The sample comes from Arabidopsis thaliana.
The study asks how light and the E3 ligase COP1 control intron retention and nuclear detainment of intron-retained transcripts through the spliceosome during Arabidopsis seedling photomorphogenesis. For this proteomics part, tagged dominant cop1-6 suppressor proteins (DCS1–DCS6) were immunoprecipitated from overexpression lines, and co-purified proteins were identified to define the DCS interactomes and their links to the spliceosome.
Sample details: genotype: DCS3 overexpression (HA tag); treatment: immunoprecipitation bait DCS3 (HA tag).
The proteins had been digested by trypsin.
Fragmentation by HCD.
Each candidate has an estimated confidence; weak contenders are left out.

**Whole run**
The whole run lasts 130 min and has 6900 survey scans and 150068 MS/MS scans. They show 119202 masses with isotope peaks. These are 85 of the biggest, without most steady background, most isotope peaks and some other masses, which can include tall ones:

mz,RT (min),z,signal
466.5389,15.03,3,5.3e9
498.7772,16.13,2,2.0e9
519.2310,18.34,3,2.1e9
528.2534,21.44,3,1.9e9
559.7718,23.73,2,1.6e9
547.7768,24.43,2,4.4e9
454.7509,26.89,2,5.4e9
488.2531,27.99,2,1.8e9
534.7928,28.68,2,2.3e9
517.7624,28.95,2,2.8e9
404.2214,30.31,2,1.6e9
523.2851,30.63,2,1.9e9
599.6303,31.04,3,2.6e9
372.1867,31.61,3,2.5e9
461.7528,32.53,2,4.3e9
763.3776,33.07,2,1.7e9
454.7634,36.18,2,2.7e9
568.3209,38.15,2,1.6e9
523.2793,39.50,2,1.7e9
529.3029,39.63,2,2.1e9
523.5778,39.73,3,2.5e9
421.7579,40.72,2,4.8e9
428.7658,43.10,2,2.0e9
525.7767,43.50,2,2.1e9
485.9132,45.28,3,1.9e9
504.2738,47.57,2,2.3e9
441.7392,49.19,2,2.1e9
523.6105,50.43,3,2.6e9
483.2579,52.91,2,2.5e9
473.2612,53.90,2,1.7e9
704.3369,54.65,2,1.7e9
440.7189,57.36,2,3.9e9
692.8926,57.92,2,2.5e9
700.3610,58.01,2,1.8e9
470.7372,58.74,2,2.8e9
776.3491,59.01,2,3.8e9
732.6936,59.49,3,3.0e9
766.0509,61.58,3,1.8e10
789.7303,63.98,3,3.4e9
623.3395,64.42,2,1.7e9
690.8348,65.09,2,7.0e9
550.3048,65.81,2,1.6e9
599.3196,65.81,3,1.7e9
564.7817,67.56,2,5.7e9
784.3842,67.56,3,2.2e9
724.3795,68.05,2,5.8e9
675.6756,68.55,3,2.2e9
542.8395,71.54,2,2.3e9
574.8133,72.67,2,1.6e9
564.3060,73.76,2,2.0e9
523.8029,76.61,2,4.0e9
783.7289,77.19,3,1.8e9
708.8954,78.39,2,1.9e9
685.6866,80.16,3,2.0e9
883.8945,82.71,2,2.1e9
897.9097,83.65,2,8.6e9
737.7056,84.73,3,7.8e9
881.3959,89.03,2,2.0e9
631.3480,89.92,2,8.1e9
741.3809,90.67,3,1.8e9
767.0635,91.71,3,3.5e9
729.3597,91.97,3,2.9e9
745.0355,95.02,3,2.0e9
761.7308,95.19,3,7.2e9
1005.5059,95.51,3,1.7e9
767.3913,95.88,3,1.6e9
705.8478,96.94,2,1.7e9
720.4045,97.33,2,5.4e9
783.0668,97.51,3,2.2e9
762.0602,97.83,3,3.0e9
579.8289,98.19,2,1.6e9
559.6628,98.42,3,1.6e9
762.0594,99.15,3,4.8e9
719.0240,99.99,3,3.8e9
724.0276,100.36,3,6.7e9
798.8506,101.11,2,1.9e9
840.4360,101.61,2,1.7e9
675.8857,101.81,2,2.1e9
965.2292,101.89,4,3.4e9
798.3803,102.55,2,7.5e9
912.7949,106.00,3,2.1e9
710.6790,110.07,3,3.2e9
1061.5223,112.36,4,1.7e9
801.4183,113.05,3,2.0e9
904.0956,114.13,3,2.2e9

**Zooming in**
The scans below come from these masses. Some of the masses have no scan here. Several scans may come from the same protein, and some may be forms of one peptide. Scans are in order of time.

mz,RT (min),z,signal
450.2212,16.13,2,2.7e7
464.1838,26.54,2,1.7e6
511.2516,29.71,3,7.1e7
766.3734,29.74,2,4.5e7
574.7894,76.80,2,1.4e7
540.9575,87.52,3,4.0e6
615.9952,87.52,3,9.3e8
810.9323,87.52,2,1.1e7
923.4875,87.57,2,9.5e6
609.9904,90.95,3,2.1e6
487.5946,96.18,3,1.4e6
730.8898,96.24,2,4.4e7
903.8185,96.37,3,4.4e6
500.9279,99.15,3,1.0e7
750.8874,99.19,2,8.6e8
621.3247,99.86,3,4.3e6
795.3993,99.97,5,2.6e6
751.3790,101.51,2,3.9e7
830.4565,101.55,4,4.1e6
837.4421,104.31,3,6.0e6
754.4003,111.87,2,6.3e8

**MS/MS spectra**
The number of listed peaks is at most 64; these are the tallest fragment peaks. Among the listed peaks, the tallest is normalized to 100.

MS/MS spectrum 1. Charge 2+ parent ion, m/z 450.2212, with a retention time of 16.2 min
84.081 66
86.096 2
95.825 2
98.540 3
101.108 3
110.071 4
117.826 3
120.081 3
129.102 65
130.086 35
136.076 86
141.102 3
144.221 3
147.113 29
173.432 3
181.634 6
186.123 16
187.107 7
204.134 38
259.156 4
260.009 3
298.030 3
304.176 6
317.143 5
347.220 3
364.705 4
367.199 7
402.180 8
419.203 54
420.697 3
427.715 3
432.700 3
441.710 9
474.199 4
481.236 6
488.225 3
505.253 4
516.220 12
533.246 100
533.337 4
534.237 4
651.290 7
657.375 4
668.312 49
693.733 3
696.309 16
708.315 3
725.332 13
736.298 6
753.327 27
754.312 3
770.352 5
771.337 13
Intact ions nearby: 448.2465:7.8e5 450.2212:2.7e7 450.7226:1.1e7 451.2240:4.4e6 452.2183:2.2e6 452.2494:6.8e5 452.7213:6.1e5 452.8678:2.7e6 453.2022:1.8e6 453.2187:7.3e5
Candidates, best first: {"RFDNYGK": "99%"}
From: Photosystem I reaction center subunit III, chloroplastic (PSAF, Q9SHE8)
Explained peaks:
* 84.081 = K-NH3 immonium
* 101.108 = K immonium
* 120.081 = F immonium
* 129.102 = y1-H2O
* 130.086 = y1-NH3
* 136.076 = Y immonium
* 147.113 = y1
* 186.123 = y2-H2O
* 187.107 = y2-NH3
* 204.134 = y2
* 304.176 = b2
* 367.199 = y3
* 402.180 = b3-NH3
* 419.203 = b3
* 441.710 = parent-NH3^2+
* 481.236 = y4
* 505.253 = a4
* 516.220 = b4-NH3
* 533.246 = b4
* 668.312 = a5
* 696.309 = b5
* 725.332 = a6
* 736.298 = b6-NH3
* 753.327 = b6

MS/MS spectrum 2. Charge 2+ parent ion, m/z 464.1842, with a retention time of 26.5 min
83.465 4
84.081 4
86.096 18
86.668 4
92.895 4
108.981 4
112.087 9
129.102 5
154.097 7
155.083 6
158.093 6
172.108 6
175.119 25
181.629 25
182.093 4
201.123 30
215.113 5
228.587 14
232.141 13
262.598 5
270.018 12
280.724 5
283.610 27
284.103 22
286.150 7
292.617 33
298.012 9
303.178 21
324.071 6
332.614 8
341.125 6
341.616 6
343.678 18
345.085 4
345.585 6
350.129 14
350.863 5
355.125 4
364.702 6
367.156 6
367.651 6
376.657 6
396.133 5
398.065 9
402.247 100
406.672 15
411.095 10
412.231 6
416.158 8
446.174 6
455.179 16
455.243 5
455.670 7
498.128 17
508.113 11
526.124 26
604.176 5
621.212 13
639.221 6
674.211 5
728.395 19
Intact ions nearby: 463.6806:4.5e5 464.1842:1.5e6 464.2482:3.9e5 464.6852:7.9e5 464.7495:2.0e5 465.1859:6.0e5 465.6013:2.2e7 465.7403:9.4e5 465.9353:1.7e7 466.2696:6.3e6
Candidates, best first: not identified

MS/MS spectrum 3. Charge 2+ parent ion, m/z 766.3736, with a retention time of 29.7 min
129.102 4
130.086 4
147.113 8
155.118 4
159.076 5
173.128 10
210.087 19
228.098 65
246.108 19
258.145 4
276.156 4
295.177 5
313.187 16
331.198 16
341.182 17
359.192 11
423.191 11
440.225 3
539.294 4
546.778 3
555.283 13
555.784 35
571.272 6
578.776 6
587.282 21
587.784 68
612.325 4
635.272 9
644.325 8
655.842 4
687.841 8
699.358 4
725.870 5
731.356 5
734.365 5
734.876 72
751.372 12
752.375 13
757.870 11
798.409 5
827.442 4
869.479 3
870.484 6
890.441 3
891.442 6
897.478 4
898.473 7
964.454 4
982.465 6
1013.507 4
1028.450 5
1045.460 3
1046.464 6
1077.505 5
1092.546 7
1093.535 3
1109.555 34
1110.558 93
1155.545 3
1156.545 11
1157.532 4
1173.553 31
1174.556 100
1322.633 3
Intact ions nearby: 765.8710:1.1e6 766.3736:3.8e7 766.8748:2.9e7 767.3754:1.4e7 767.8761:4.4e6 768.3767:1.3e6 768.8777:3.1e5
Candidates, best first: {"ASSIPADRVPDM(+15.99)EK": "99%"}
From: Cytochrome b6-f complex iron-sulfur subunit, chloroplastic (petC, Q9ZR03)
Explained peaks:
* 129.102 = y1-H2O
* 130.086 = y1-NH3
* 147.113 = y1
* 159.076 = b2
* 228.098 = b3-H2O
* 246.108 = b3
* 258.145 = y2-H2O
* 276.156 = y2
* 331.198 = a4
* 341.182 = b4-H2O
* 359.192 = b4
* 423.191 = y3
* 440.225 = internal PADR
* 539.294 = internal PADRV
* 555.283 = b11^2+
* 571.272 = y5-CH4SO
* 587.282 = y10^2+
* 635.272 = y5
* 798.409 = b8
* 869.479 = a9
* 890.441 = y7
* 897.478 = b9
* 1109.555 = b11
* 1155.545 = y10-H2O
* 1173.553 = y10

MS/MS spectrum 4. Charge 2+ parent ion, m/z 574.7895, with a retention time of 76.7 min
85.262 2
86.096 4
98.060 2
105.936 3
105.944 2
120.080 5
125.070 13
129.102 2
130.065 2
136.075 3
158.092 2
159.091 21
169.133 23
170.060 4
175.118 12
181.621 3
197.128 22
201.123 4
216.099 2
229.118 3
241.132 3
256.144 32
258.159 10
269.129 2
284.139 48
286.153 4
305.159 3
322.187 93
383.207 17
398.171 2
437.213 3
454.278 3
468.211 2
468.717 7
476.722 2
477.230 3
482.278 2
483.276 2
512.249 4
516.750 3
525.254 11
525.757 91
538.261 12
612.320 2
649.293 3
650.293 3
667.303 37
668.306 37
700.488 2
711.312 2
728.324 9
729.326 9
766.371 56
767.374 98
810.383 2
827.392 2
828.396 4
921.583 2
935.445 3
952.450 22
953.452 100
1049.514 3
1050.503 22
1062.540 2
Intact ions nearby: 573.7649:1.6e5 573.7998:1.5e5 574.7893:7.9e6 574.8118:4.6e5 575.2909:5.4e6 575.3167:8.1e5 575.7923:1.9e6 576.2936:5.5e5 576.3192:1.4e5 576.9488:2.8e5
Candidates, best first: {"VPWVETDFR": "99%"}
From: Cytochrome b6-f complex iron-sulfur subunit, chloroplastic (petC, Q9ZR03)
Explained peaks:
* 120.080 = F immonium
* 158.092 = y1-NH3
* 159.091 = W immonium
* 169.133 = a2
* 175.118 = y1
* 197.128 = b2
* 305.159 = y2-NH3
* 322.187 = y2
* 383.207 = b3
* 437.213 = y3
* 454.278 = a4
* 468.211 = y7-NH3^2+
* 482.278 = b4
* 512.249 = internal PWVE
* 525.254 = y8^2+
* 538.261 = y4
* 649.293 = y5-H2O
* 667.303 = y5
* 728.324 = internal PWVETD
* 766.371 = y6
* 827.392 = b7
* 952.450 = y7

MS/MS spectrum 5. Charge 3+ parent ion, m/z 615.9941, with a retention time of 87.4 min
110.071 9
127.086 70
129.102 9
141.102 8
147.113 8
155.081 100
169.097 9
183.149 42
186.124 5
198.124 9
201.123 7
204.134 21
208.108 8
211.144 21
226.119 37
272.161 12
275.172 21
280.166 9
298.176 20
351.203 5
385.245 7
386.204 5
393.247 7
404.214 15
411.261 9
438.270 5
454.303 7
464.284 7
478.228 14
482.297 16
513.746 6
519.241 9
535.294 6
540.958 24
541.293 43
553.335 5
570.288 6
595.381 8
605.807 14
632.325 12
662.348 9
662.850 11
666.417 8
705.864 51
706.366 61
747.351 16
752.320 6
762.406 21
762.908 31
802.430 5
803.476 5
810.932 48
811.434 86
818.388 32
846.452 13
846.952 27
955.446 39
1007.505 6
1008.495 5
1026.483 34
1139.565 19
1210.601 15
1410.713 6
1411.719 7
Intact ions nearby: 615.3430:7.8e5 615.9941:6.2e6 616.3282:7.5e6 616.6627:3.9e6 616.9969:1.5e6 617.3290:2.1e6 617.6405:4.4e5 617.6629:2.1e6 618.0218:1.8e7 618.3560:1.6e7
Candidates, best first: {"GPAPLSLALAHADIDEAGK": "99%"}
From: Cytochrome b6-f complex iron-sulfur subunit, chloroplastic (petC, Q9ZR03)
Explained peaks:
* 110.071 = H immonium
* 127.086 = a2
* 129.102 = y1-H2O
* 141.102 = internal PA-CO
* 147.113 = y1
* 155.081 = b2
* 169.097 = internal PA
* 183.149 = internal PL-CO
* 186.124 = y2-H2O
* 198.124 = a3
* 201.123 = internal LS
* 204.134 = y2
* 208.108 = b3-H2O
* 211.144 = internal PL
* 226.119 = b3
* 272.161 = internal SLA
* 275.172 = y3
* 280.166 = internal PLS-H2O
* 298.176 = internal PLS
* 385.245 = internal LSLA
* 386.204 = y4-H2O
* 404.214 = y4
* 411.261 = internal PLSL
* 478.228 = y9^2+
* 482.297 = internal PLSLA
* 513.746 = y10^2+
* 519.241 = y5
* 540.958 = y16^3+
* 541.293 = y16^3+ M+1
* 570.288 = y11^2+
* 595.381 = internal PLSLAL
* 605.807 = y12^2+
* 632.325 = y6
* 662.348 = y13^2+
* 662.850 = y13^2+ M+1
* 705.864 = y14^2+
* 706.366 = y14^2+ M+1
* 747.351 = y7
* 762.406 = y15^2+
* 762.908 = y15^2+ M+1
* 810.932 = y16^2+
* 811.434 = y16^2+ M+1
* 818.388 = y8
* 846.452 = y17^2+
* 846.952 = y17^2+ M+1
* 955.446 = y9
* 1026.483 = y10
* 1139.565 = y11
* 1210.601 = y12
* 1410.713 = y14
* 1411.719 = y14 M+1

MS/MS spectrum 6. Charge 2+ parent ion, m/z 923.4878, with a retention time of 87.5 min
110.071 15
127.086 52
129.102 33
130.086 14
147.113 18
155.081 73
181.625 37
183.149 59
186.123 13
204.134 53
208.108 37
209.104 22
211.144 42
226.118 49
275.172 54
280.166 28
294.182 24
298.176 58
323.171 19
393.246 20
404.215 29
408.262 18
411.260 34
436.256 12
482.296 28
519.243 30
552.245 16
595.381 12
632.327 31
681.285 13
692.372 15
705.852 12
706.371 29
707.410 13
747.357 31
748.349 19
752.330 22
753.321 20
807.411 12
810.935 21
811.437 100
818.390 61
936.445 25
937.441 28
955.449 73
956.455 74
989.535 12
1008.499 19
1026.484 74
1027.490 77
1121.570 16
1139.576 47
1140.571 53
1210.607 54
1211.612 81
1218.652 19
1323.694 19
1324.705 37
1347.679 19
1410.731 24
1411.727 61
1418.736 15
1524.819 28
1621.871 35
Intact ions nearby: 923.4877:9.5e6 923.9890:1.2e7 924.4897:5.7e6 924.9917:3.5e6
The same neutral mass as scan 5, at another charge and at about the same time. Recurring here: that scan's y7, y8, y9, y10, y11, y12, y14 and y16^2+.
Candidates, best first: {"GPAPLSLALAHADIDEAGK": "99%"}
From: Cytochrome b6-f complex iron-sulfur subunit, chloroplastic (petC, Q9ZR03)
Explained peaks:
* 110.071 = H immonium
* 127.086 = a2
* 129.102 = y1-H2O
* 130.086 = y1-NH3
* 147.113 = y1
* 155.081 = b2
* 183.149 = internal PL-CO
* 186.123 = y2-H2O
* 204.134 = y2
* 208.108 = b3-H2O
* 209.104 = internal AH
* 211.144 = internal PL
* 226.118 = b3
* 275.172 = y3
* 280.166 = internal PLS-H2O
* 298.176 = internal PLS
* 323.171 = b4
* 404.215 = y4
* 408.262 = a5
* 411.260 = internal PLSL
* 436.256 = b5
* 482.296 = internal PLSLA
* 519.243 = y5
* 595.381 = internal PLSLAL
* 632.327 = y6
* 707.410 = b8
* 747.357 = y7
* 810.935 = y16^2+
* 818.390 = y8
* 937.441 = y9-H2O
* 955.449 = y9
* 956.455 = y9 M+1
* 1026.484 = y10
* 1027.490 = y10 M+1
* 1121.570 = y11-H2O
* 1139.576 = y11
* 1140.571 = y11 M+1
* 1210.607 = y12
* 1323.694 = y13
* 1410.731 = y14

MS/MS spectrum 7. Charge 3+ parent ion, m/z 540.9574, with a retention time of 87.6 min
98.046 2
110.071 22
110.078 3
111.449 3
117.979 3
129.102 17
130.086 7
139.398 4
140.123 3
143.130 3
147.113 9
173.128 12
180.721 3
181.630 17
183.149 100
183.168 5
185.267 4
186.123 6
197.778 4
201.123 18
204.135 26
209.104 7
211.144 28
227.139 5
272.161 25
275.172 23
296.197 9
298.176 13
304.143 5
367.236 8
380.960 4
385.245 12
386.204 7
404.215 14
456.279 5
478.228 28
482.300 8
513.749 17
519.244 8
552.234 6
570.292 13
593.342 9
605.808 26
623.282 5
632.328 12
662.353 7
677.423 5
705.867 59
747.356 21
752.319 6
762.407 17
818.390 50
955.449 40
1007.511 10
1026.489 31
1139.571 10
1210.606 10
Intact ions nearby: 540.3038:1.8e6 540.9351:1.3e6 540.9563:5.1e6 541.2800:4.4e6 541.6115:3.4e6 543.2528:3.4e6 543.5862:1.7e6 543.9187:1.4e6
Compared with scan 5, this peptide measures about 225.11 Da lighter. The two peak together, so the shorter may have broken off the longer in the ion source. The peaks in common include that scan's y10^2+, y11, y11^2+, y12, y12^2+, y13^2+, y14^2+ and y15^2+.
Candidates, best first: {"PLSLALAHADIDEAGK": "99%"}
From: Cytochrome b6-f complex iron-sulfur subunit, chloroplastic (petC, Q9ZR03)
Explained peaks:
* 110.071 = H immonium
* 129.102 = y1-H2O
* 130.086 = y1-NH3
* 147.113 = y1
* 173.128 = internal LS-CO
* 183.149 = a2
* 186.123 = y2-H2O
* 201.123 = internal LS
* 204.135 = y2
* 209.104 = internal AH
* 211.144 = b2
* 272.161 = internal SLA
* 275.172 = y3
* 298.176 = b3
* 385.245 = internal LSLA
* 386.204 = y4-H2O
* 404.215 = y4
* 478.228 = y9^2+
* 482.300 = b5
* 513.749 = y10^2+
* 519.244 = y5
* 570.292 = y11^2+
* 605.808 = y12^2+
* 632.328 = y6
* 662.353 = y13^2+
* 705.867 = y14^2+
* 747.356 = y7
* 762.407 = y15^2+
* 818.390 = y8
* 955.449 = y9
* 1026.489 = y10
* 1139.571 = y11
* 1210.606 = y12

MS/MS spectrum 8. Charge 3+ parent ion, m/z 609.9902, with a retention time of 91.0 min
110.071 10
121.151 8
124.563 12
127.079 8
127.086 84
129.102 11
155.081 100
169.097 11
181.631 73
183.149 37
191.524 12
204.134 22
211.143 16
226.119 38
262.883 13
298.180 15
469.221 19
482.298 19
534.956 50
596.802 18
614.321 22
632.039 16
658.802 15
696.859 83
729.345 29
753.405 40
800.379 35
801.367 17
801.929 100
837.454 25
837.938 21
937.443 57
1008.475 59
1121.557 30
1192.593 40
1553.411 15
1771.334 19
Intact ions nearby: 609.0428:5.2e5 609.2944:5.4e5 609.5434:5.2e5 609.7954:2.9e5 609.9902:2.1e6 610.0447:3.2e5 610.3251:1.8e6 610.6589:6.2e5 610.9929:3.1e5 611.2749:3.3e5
Relative to scan 5, this peptide measures about 18.01 Da lighter. The peaks in common include that scan's b2, b3 and y2. Shifted by that mass, divided by the ion's charge: scan 5's y6 to 614.321, y7 to 729.345, y8 to 800.379, y9 to 937.443, y9^2+ to 469.221.
Candidates, best first: {"GPAPLSLALAHADID(-18.01)EAGK": "50%", "GPAPLSLALAHADIDE(-18.01)AGK": "30%"}
From: Cytochrome b6-f complex iron-sulfur subunit, chloroplastic (petC, Q9ZR03)
Explained peaks, assuming the first:
* 110.071 = H immonium
* 127.086 = a2
* 129.102 = y1-H2O
* 155.081 = b2
* 169.097 = internal PA
* 183.149 = internal PL-CO
* 204.134 = y2
* 211.143 = internal PL
* 226.119 = b3
* 469.221 = y9^2+
* 482.298 = internal PLSLA
* 534.956 = y16^3+
* 596.802 = y12^2+
* 614.321 = y6
* 696.859 = y14^2+
* 729.345 = y7
* 753.405 = y15^2+
* 800.379 = y8
* 801.929 = y16^2+
* 837.454 = y17^2+
* 937.443 = y9
* 1008.475 = y10
* 1121.557 = y11
* 1192.593 = y12

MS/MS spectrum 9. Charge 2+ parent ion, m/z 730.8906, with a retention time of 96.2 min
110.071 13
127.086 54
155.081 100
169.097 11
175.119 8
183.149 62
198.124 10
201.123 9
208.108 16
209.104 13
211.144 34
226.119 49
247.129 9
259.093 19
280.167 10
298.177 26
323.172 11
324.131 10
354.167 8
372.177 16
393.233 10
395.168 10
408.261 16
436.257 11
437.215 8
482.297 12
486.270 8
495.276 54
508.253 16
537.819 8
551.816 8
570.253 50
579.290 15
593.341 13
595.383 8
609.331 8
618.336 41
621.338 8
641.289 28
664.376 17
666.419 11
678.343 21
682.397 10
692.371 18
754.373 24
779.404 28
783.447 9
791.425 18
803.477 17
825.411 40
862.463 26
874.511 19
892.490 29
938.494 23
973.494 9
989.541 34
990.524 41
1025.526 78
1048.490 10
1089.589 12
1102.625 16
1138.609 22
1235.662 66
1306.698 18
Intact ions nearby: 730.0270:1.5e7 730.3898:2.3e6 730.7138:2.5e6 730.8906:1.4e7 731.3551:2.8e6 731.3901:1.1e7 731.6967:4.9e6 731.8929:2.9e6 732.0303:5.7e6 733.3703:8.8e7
Compared with scan 5, the neutral mass is about 385.19 Da lighter. The peaks in common include scan 5's b2 and b3. Shifted by that mass: scan 5's y6 to 247.129 (y2 here), y9 to 570.253 (y5 here), y10 to 641.289 (y6 here), y11 to 754.373 (y7 here), y12 to 825.411 (y8 here).
Candidates, best first: {"GPAPLSLALAHADID": "99%"}
From: Cytochrome b6-f complex iron-sulfur subunit, chloroplastic (petC, Q9ZR03)
Explained peaks:
* 110.071 = H immonium
* 127.086 = a2
* 155.081 = b2
* 169.097 = internal PA
* 183.149 = internal PL-CO
* 198.124 = a3
* 201.123 = internal LS
* 208.108 = b3-H2O
* 209.104 = internal AH
* 211.144 = internal PL
* 226.119 = b3
* 247.129 = y2
* 280.167 = internal PLS-H2O
* 298.177 = internal PLS
* 323.172 = b4
* 324.131 = internal HAD
* 395.168 = internal AHAD
* 408.261 = a5
* 436.257 = b5
* 437.215 = internal HADI
* 482.297 = internal PLSLA
* 570.253 = y5
* 595.383 = internal PLSLAL
* 609.331 = y12-H2O^2+
* 618.336 = y12^2+
* 641.289 = y6
* 664.376 = b14^2+
* 754.373 = y7
* 825.411 = y8
* 938.494 = y9
* 1025.526 = y10
* 1138.609 = y11
* 1235.662 = y12
* 1306.698 = y13

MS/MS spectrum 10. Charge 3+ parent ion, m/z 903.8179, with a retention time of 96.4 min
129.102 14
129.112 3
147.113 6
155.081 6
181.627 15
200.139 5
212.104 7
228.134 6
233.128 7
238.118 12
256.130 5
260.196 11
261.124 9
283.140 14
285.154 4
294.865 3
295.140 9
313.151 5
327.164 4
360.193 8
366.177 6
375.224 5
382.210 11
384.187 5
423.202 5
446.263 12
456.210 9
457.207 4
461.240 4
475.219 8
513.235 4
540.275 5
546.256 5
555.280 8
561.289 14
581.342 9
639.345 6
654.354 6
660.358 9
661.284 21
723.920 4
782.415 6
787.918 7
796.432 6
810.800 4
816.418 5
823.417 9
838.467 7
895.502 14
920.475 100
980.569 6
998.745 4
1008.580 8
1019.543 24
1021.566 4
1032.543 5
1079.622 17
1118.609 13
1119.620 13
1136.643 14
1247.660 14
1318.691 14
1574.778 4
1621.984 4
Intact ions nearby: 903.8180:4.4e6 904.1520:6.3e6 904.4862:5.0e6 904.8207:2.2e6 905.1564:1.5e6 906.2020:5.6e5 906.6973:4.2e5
Candidates, best first: {"AKPNAVSAVGLAGPGTAEVVPYVDADLK": "99%"}
From: Adenine nucleotide alpha hydrolases-like superfamily protein (At2g47710, O82240)
Explained peaks:
* 129.102 = y1-H2O
* 147.113 = y1
* 155.081 = internal GP
* 200.139 = b2
* 212.104 = internal PN
* 228.134 = internal AVG
* 233.128 = b5-NH3^2+
* 238.118 = internal PGT-H2O
* 256.130 = internal PGT
* 260.196 = y2
* 261.124 = internal PY
* 283.140 = internal PNA
* 285.154 = internal NAV
* 313.151 = internal GPGT
* 327.164 = internal PGTA
* 360.193 = internal VPY
* 375.224 = y3
* 382.210 = internal PNAV
* 446.263 = y4
* 456.210 = internal PGTAE
* 475.219 = internal PYVD
* 540.275 = internal PNAVSA
* 546.256 = internal PYVDA
* 555.280 = internal PGTAEV
* 561.289 = y5
* 581.342 = b6
* 660.358 = y6
* 661.284 = internal PYVDAD
* 787.918 = b18-NH3^2+
* 796.432 = b18^2+
* 823.417 = y7
* 895.502 = b10
* 920.475 = y8
* 1008.580 = b11
* 1019.543 = y9
* 1079.622 = b12
* 1118.609 = y10
* 1119.620 = b13-NH3
* 1136.643 = b13
* 1247.660 = y11
* 1318.691 = y12

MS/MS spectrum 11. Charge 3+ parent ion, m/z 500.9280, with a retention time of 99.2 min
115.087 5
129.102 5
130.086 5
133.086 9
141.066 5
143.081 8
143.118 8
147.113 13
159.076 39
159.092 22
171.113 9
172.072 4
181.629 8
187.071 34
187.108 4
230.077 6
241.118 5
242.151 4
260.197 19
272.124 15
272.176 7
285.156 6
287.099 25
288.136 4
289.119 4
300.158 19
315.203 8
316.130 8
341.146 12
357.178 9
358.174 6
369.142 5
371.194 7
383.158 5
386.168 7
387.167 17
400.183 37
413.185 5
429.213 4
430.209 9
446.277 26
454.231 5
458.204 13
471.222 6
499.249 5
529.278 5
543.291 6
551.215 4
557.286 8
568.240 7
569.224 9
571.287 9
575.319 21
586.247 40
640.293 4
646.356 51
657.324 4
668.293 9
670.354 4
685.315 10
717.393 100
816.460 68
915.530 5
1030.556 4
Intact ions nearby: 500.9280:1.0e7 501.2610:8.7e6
Candidates, best first: {"DALGNDVVAAEWLK": "99%"}
From: Cytochrome b6-f complex iron-sulfur subunit, chloroplastic (petC, Q9ZR03)
Explained peaks:
* 115.087 = internal AA-CO
* 129.102 = y1-H2O
* 130.086 = y1-NH3
* 143.081 = internal AA
* 143.118 = internal LG-CO
* 147.113 = y1
* 159.076 = a2
* 159.092 = W immonium
* 171.113 = internal LG
* 172.072 = internal GN
* 187.071 = b2
* 230.077 = internal ND
* 242.151 = internal ALG
* 260.197 = y2
* 272.124 = internal AAE
* 285.156 = internal LGN
* 287.099 = internal GND
* 288.136 = internal EW-CO
* 300.158 = b3
* 316.130 = internal EW
* 357.178 = b4
* 371.194 = internal VAAE
* 386.168 = internal GNDV
* 387.167 = internal AEW
* 400.183 = internal LGND
* 429.213 = internal EWL
* 446.277 = y3
* 458.204 = internal AAEW
* 471.222 = b5
* 568.240 = b6-H2O
* 569.224 = b6-NH3
* 575.319 = y4
* 586.247 = b6
* 646.356 = y5
* 657.324 = a7
* 668.293 = b7-NH3
* 685.315 = b7
* 717.393 = y6
* 816.460 = y7
* 915.530 = y8
* 1030.556 = y9

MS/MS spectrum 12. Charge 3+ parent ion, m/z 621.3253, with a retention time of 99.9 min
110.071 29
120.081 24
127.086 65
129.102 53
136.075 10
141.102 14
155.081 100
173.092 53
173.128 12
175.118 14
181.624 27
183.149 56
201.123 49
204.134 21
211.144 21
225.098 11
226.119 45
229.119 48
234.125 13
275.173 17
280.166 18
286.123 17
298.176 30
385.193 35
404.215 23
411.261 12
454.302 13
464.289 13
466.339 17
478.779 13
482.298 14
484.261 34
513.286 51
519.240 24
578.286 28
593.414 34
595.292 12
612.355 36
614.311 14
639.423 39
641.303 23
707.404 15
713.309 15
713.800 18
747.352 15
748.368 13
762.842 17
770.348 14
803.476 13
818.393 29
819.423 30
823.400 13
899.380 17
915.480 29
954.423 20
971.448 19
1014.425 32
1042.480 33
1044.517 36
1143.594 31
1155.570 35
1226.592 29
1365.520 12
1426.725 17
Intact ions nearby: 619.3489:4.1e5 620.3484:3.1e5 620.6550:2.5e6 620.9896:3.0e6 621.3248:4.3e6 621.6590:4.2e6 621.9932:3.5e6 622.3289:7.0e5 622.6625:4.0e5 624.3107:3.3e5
Relative to scan 6, the neutral mass is about 15.99 Da heavier. Recurring here: scan 6's b3, b8, y2, y3, y4, y5, y7 and y8. Moved by the same mass: scan 6's y9 to 971.448, y10 to 1042.480, y11 to 1155.570, y12 to 1226.592, y14 to 1426.725.
Candidates, best first: {"GPAPLSLALAH(+15.99)ADIDEAGK": "90%"}
From: Cytochrome b6-f complex iron-sulfur subunit, chloroplastic (petC, Q9ZR03)
Explained peaks:
* 110.071 = H immonium
* 127.086 = a2
* 129.102 = y1-H2O
* 155.081 = b2
* 204.134 = y2
* 226.119 = b3
* 275.173 = y3
* 280.166 = internal PLS-H2O
* 298.176 = internal PLS
* 404.215 = y4
* 411.261 = internal PLSL
* 482.298 = internal PLSLA
* 519.240 = y5
* 578.286 = y11^2+
* 614.311 = y6-H2O
* 707.404 = b8
* 747.352 = y7
* 818.393 = y8
* 954.423 = y9-NH3
* 971.448 = y9
* 1042.480 = y10
* 1155.570 = y11
* 1226.592 = y12
* 1426.725 = y14

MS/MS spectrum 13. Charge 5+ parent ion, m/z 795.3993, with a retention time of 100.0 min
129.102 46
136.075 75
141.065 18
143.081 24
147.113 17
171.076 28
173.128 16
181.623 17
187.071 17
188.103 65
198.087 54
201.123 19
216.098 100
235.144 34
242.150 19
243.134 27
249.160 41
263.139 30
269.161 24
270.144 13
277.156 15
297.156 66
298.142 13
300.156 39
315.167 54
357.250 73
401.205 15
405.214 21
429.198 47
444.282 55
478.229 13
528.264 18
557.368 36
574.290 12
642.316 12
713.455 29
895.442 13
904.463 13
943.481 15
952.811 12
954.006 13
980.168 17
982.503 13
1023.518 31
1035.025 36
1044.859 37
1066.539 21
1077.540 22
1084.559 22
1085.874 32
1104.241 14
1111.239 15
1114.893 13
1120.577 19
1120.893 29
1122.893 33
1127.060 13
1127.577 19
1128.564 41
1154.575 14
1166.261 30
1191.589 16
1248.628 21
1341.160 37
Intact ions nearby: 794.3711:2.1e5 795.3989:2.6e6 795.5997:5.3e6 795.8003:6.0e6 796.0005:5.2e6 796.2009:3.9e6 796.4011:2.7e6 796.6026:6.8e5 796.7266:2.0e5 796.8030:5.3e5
Candidates, best first: no reliable match

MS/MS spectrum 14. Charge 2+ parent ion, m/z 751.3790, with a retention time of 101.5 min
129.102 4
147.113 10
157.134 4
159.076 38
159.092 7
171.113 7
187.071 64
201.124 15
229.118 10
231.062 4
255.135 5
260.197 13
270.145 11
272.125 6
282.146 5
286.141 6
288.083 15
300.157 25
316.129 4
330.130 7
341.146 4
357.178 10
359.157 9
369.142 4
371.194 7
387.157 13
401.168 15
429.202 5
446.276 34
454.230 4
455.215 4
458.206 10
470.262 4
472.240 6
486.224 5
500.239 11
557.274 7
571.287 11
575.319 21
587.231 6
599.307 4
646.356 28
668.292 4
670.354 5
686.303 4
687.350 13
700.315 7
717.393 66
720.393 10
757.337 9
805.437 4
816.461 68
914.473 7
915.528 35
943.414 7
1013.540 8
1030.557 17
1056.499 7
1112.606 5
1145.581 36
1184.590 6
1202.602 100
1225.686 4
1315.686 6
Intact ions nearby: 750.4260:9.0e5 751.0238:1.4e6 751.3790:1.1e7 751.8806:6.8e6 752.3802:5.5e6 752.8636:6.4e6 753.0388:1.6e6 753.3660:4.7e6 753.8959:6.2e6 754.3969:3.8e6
Against scan 11, the neutral mass is about 0.98 Da heavier. The peaks in common include that scan's y2, y3, y4, y5, y6, y7, y8 and y9. Moved by the same mass: that scan's b6 to 587.231, b7 to 686.303.
Candidates, best first: {"DALGN(+0.98)DVVAAEWLK": "99%"}
From: Cytochrome b6-f complex iron-sulfur subunit, chloroplastic (petC, Q9ZR03)
Explained peaks:
* 129.102 = y1-H2O
* 147.113 = y1
* 159.076 = a2
* 159.092 = W immonium
* 171.113 = internal LG
* 187.071 = b2
* 231.062 = internal N(+0.98)D
* 260.197 = y2
* 272.125 = internal AAE
* 282.146 = b3-H2O
* 286.141 = internal LGN(+0.98)
* 288.083 = internal GN(+0.98)D
* 300.157 = b3
* 316.129 = internal EW
* 330.130 = internal N(+0.98)DV
* 357.178 = b4
* 371.194 = internal VAAE
* 401.168 = internal LGN(+0.98)D
* 446.276 = y3
* 458.206 = internal AAEW
* 575.319 = y4
* 587.231 = b6
* 646.356 = y5
* 668.292 = b7-H2O
* 686.303 = b7
* 717.393 = y6
* 816.461 = y7
* 915.528 = y8
* 1013.540 = y9-NH3
* 1030.557 = y9
* 1145.581 = y10
* 1184.590 = y11-H2O
* 1202.602 = y11
* 1315.686 = y12

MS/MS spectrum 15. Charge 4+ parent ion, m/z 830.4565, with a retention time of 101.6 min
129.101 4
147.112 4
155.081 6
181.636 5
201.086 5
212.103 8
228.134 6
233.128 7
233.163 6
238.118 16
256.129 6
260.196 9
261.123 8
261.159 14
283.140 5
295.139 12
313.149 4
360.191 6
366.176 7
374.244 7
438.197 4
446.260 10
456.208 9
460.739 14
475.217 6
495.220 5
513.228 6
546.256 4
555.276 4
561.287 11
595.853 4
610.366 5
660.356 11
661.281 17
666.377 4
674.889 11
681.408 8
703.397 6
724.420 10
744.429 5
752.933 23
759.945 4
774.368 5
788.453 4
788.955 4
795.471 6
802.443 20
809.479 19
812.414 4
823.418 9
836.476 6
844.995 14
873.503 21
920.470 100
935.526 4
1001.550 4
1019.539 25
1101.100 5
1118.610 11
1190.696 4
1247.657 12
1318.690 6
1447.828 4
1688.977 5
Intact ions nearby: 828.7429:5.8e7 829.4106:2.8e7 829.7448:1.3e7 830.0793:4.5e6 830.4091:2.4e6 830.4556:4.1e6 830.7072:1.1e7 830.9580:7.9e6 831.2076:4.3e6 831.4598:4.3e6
Relative to scan 10, the neutral mass is about 609.37 Da heavier. Recurring here: that scan's y5, y6, y7, y8, y9, y10, y11 and y12. Shifted by that mass, divided by the ion's charge: scan 10's b6 to 1190.696 (b11 here), b12 to 1688.977 (b17 here), b18^2+ to 1101.100 (b23^2+ here).
Candidates, best first: {"LFIVHAKPNAVSAVGLAGPGTAEVVPYVDADLK": "99%"}
From: Adenine nucleotide alpha hydrolases-like superfamily protein (At2g47710, O82240)
Explained peaks:
* 129.101 = y1-H2O
* 147.112 = y1
* 155.081 = internal GP
* 201.086 = internal AE
* 212.103 = internal PN
* 228.134 = internal AVG
* 233.128 = internal PY-CO
* 233.163 = a2
* 238.118 = internal PGT-H2O
* 256.129 = internal PGT
* 260.196 = y2
* 261.123 = internal PY
* 261.159 = b2
* 283.140 = internal PNA
* 313.149 = internal GPGT
* 360.191 = internal VPY
* 374.244 = b3
* 446.260 = y4
* 456.208 = internal PGTAE
* 460.739 = y8^2+
* 475.217 = internal PYVD
* 546.256 = internal PYVDA
* 555.276 = internal PGTAEV
* 561.287 = y5
* 595.853 = b11^2+
* 610.366 = b5
* 660.356 = y6
* 661.281 = internal PYVDAD
* 666.377 = b13-NH3^2+
* 674.889 = b13^2+
* 681.408 = b6
* 724.420 = b14^2+
* 744.429 = b15-NH3^2+
* 752.933 = b15^2+
* 809.479 = b16^2+
* 823.418 = y7
* 836.476 = b17-NH3^2+
* 844.995 = b17^2+
* 873.503 = b18^2+
* 920.470 = y8
* 1019.539 = y9
* 1101.100 = b23^2+
* 1118.610 = y10
* 1190.696 = b11
* 1247.657 = y11
* 1318.690 = y12
* 1447.828 = b14
* 1688.977 = b17

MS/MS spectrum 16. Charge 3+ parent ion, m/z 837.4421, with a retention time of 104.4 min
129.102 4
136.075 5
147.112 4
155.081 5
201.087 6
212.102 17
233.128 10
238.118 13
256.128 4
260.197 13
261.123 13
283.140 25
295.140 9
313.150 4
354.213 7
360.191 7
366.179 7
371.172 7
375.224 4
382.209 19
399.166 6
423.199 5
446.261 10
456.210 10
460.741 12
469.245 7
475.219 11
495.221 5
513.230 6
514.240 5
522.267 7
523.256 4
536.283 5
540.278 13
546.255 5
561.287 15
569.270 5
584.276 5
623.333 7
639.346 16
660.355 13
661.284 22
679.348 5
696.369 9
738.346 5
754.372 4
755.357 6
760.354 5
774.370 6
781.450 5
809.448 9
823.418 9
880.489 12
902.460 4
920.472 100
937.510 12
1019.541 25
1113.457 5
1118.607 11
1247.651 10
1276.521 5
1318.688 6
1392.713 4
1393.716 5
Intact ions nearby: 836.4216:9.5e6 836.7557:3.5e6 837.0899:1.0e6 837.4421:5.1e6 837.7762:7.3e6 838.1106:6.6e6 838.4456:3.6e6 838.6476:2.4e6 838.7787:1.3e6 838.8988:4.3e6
Relative to scan 10, the neutral mass is about 199.13 Da lighter. Shared peaks include scan 10's y5, y6, y7, y8, y9, y10, y11 and y12. Moved by the same mass: that scan's b6 to 382.209 (b4 here), b10 to 696.369 (b8 here), b11 to 809.448 (b9 here), b12 to 880.489 (b10 here), b13 to 937.510 (b11 here).
Candidates, best first: {"PNAVSAVGLAGPGTAEVVPYVDADLK": "99%"}
From: Adenine nucleotide alpha hydrolases-like superfamily protein (At2g47710, O82240)
Explained peaks:
* 129.102 = y1-H2O
* 136.075 = Y immonium
* 147.112 = y1
* 155.081 = internal GP
* 201.087 = internal AE
* 212.102 = b2
* 233.128 = internal PY-CO
* 238.118 = internal PGT-H2O
* 256.128 = internal PGT
* 260.197 = y2
* 261.123 = internal PY
* 283.140 = b3
* 313.150 = internal GPGT
* 354.213 = a4
* 360.191 = internal VPY
* 375.224 = y3
* 382.209 = b4
* 446.261 = y4
* 456.210 = internal PGTAE
* 460.741 = y8^2+
* 469.245 = b5
* 475.219 = internal PYVD
* 522.267 = b6-H2O
* 523.256 = b6-NH3
* 540.278 = b6
* 546.255 = internal PYVDA
* 561.287 = y5
* 639.346 = b7
* 660.355 = y6
* 661.284 = internal PYVDAD
* 679.348 = b8-NH3
* 696.369 = b8
* 809.448 = b9
* 823.418 = y7
* 880.489 = b10
* 902.460 = y8-H2O
* 920.472 = y8
* 937.510 = b11
* 1019.541 = y9
* 1118.607 = y10
* 1247.651 = y11
* 1318.688 = y12
* 1392.713 = b16
* 1393.716 = b16 M+1

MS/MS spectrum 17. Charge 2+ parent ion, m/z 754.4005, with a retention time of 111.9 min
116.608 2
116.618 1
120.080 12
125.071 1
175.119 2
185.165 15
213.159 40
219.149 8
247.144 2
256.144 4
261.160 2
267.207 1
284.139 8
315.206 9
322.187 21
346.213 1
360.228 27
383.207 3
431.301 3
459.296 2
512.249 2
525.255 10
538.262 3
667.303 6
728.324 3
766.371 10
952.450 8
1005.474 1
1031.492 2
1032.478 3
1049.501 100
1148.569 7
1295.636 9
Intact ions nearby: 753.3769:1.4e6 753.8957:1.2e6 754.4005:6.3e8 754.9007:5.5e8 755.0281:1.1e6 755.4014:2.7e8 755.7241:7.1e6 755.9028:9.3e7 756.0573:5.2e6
Compared with scan 4, the neutral mass is about 359.22 Da heavier. Recurring here: that scan's y1, y2, y4, y5, y6, y7 and y8^2+.
Candidates, best first: {"VLFVPWVETDFR": "99%"}
From: Cytochrome b6-f complex iron-sulfur subunit, chloroplastic (petC, Q9ZR03)
Explained peaks:
* 120.080 = F immonium
* 175.119 = y1
* 185.165 = a2
* 213.159 = b2
* 219.149 = internal FV-CO
* 247.144 = internal FV
* 256.144 = internal PW-CO
* 261.160 = internal LF
* 284.139 = internal PW
* 322.187 = y2
* 360.228 = b3
* 383.207 = internal VPW
* 431.301 = a4
* 459.296 = b4
* 512.249 = internal PWVE
* 525.255 = y8^2+
* 538.262 = y4
* 667.303 = y5
* 728.324 = internal PWVETD
* 766.371 = y6
* 952.450 = y7
* 1031.492 = y8-H2O
* 1032.478 = y8-NH3
* 1049.501 = y8
* 1148.569 = y9
* 1295.636 = y10

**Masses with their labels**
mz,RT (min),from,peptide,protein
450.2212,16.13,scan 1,RFDNYGK,PSAF
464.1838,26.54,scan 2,no label,-
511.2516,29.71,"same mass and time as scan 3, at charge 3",ASSIPADRVPDM(+15.99)EK,petC
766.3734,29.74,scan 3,ASSIPADRVPDM(+15.99)EK,petC
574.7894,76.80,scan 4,VPWVETDFR,petC
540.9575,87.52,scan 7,PLSLALAHADIDEAGK,petC
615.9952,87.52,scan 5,GPAPLSLALAHADIDEAGK,petC
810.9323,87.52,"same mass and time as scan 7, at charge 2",PLSLALAHADIDEAGK,petC
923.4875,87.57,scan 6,GPAPLSLALAHADIDEAGK,petC
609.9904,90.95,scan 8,GPAPLSLALAHADID(-18.01)EAGK (site uncertain),petC
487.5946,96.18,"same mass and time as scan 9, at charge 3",GPAPLSLALAHADID,petC
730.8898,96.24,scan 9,GPAPLSLALAHADID,petC
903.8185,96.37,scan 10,AKPNAVSAVGLAGPGTAEVVPYVDADLK,Adenine nucleotide alpha hydrolases-like superfamily protein (O82240)
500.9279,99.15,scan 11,DALGNDVVAAEWLK,petC
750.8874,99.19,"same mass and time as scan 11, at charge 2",DALGNDVVAAEWLK,petC
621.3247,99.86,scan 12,GPAPLSLALAH(+15.99)ADIDEAGK,petC
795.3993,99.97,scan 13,no label,-
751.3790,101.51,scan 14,DALGN(+0.98)DVVAAEWLK,petC
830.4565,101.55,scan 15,LFIVHAKPNAVSAVGLAGPGTAEVVPYVDADLK,Adenine nucleotide alpha hydrolases-like superfamily protein (O82240)
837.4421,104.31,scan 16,PNAVSAVGLAGPGTAEVVPYVDADLK,Adenine nucleotide alpha hydrolases-like superfamily protein (O82240)
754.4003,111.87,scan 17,VLFVPWVETDFR,petC

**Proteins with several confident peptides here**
- Scans 3, 4, 5, 6, 7, 8, 9, 11, 12, 14 and 17: 7 peptides of Cytochrome b6-f complex iron-sulfur subunit, chloroplastic (petC, Q9ZR03). These scans cover residues 51-64, 107-120 and 191-221 of its 229 residues.
- Scans 10, 15 and 16: 3 peptides of Adenine nucleotide alpha hydrolases-like superfamily protein (At2g47710, O82240). These scans cover residues 43-75 of its 162 residues.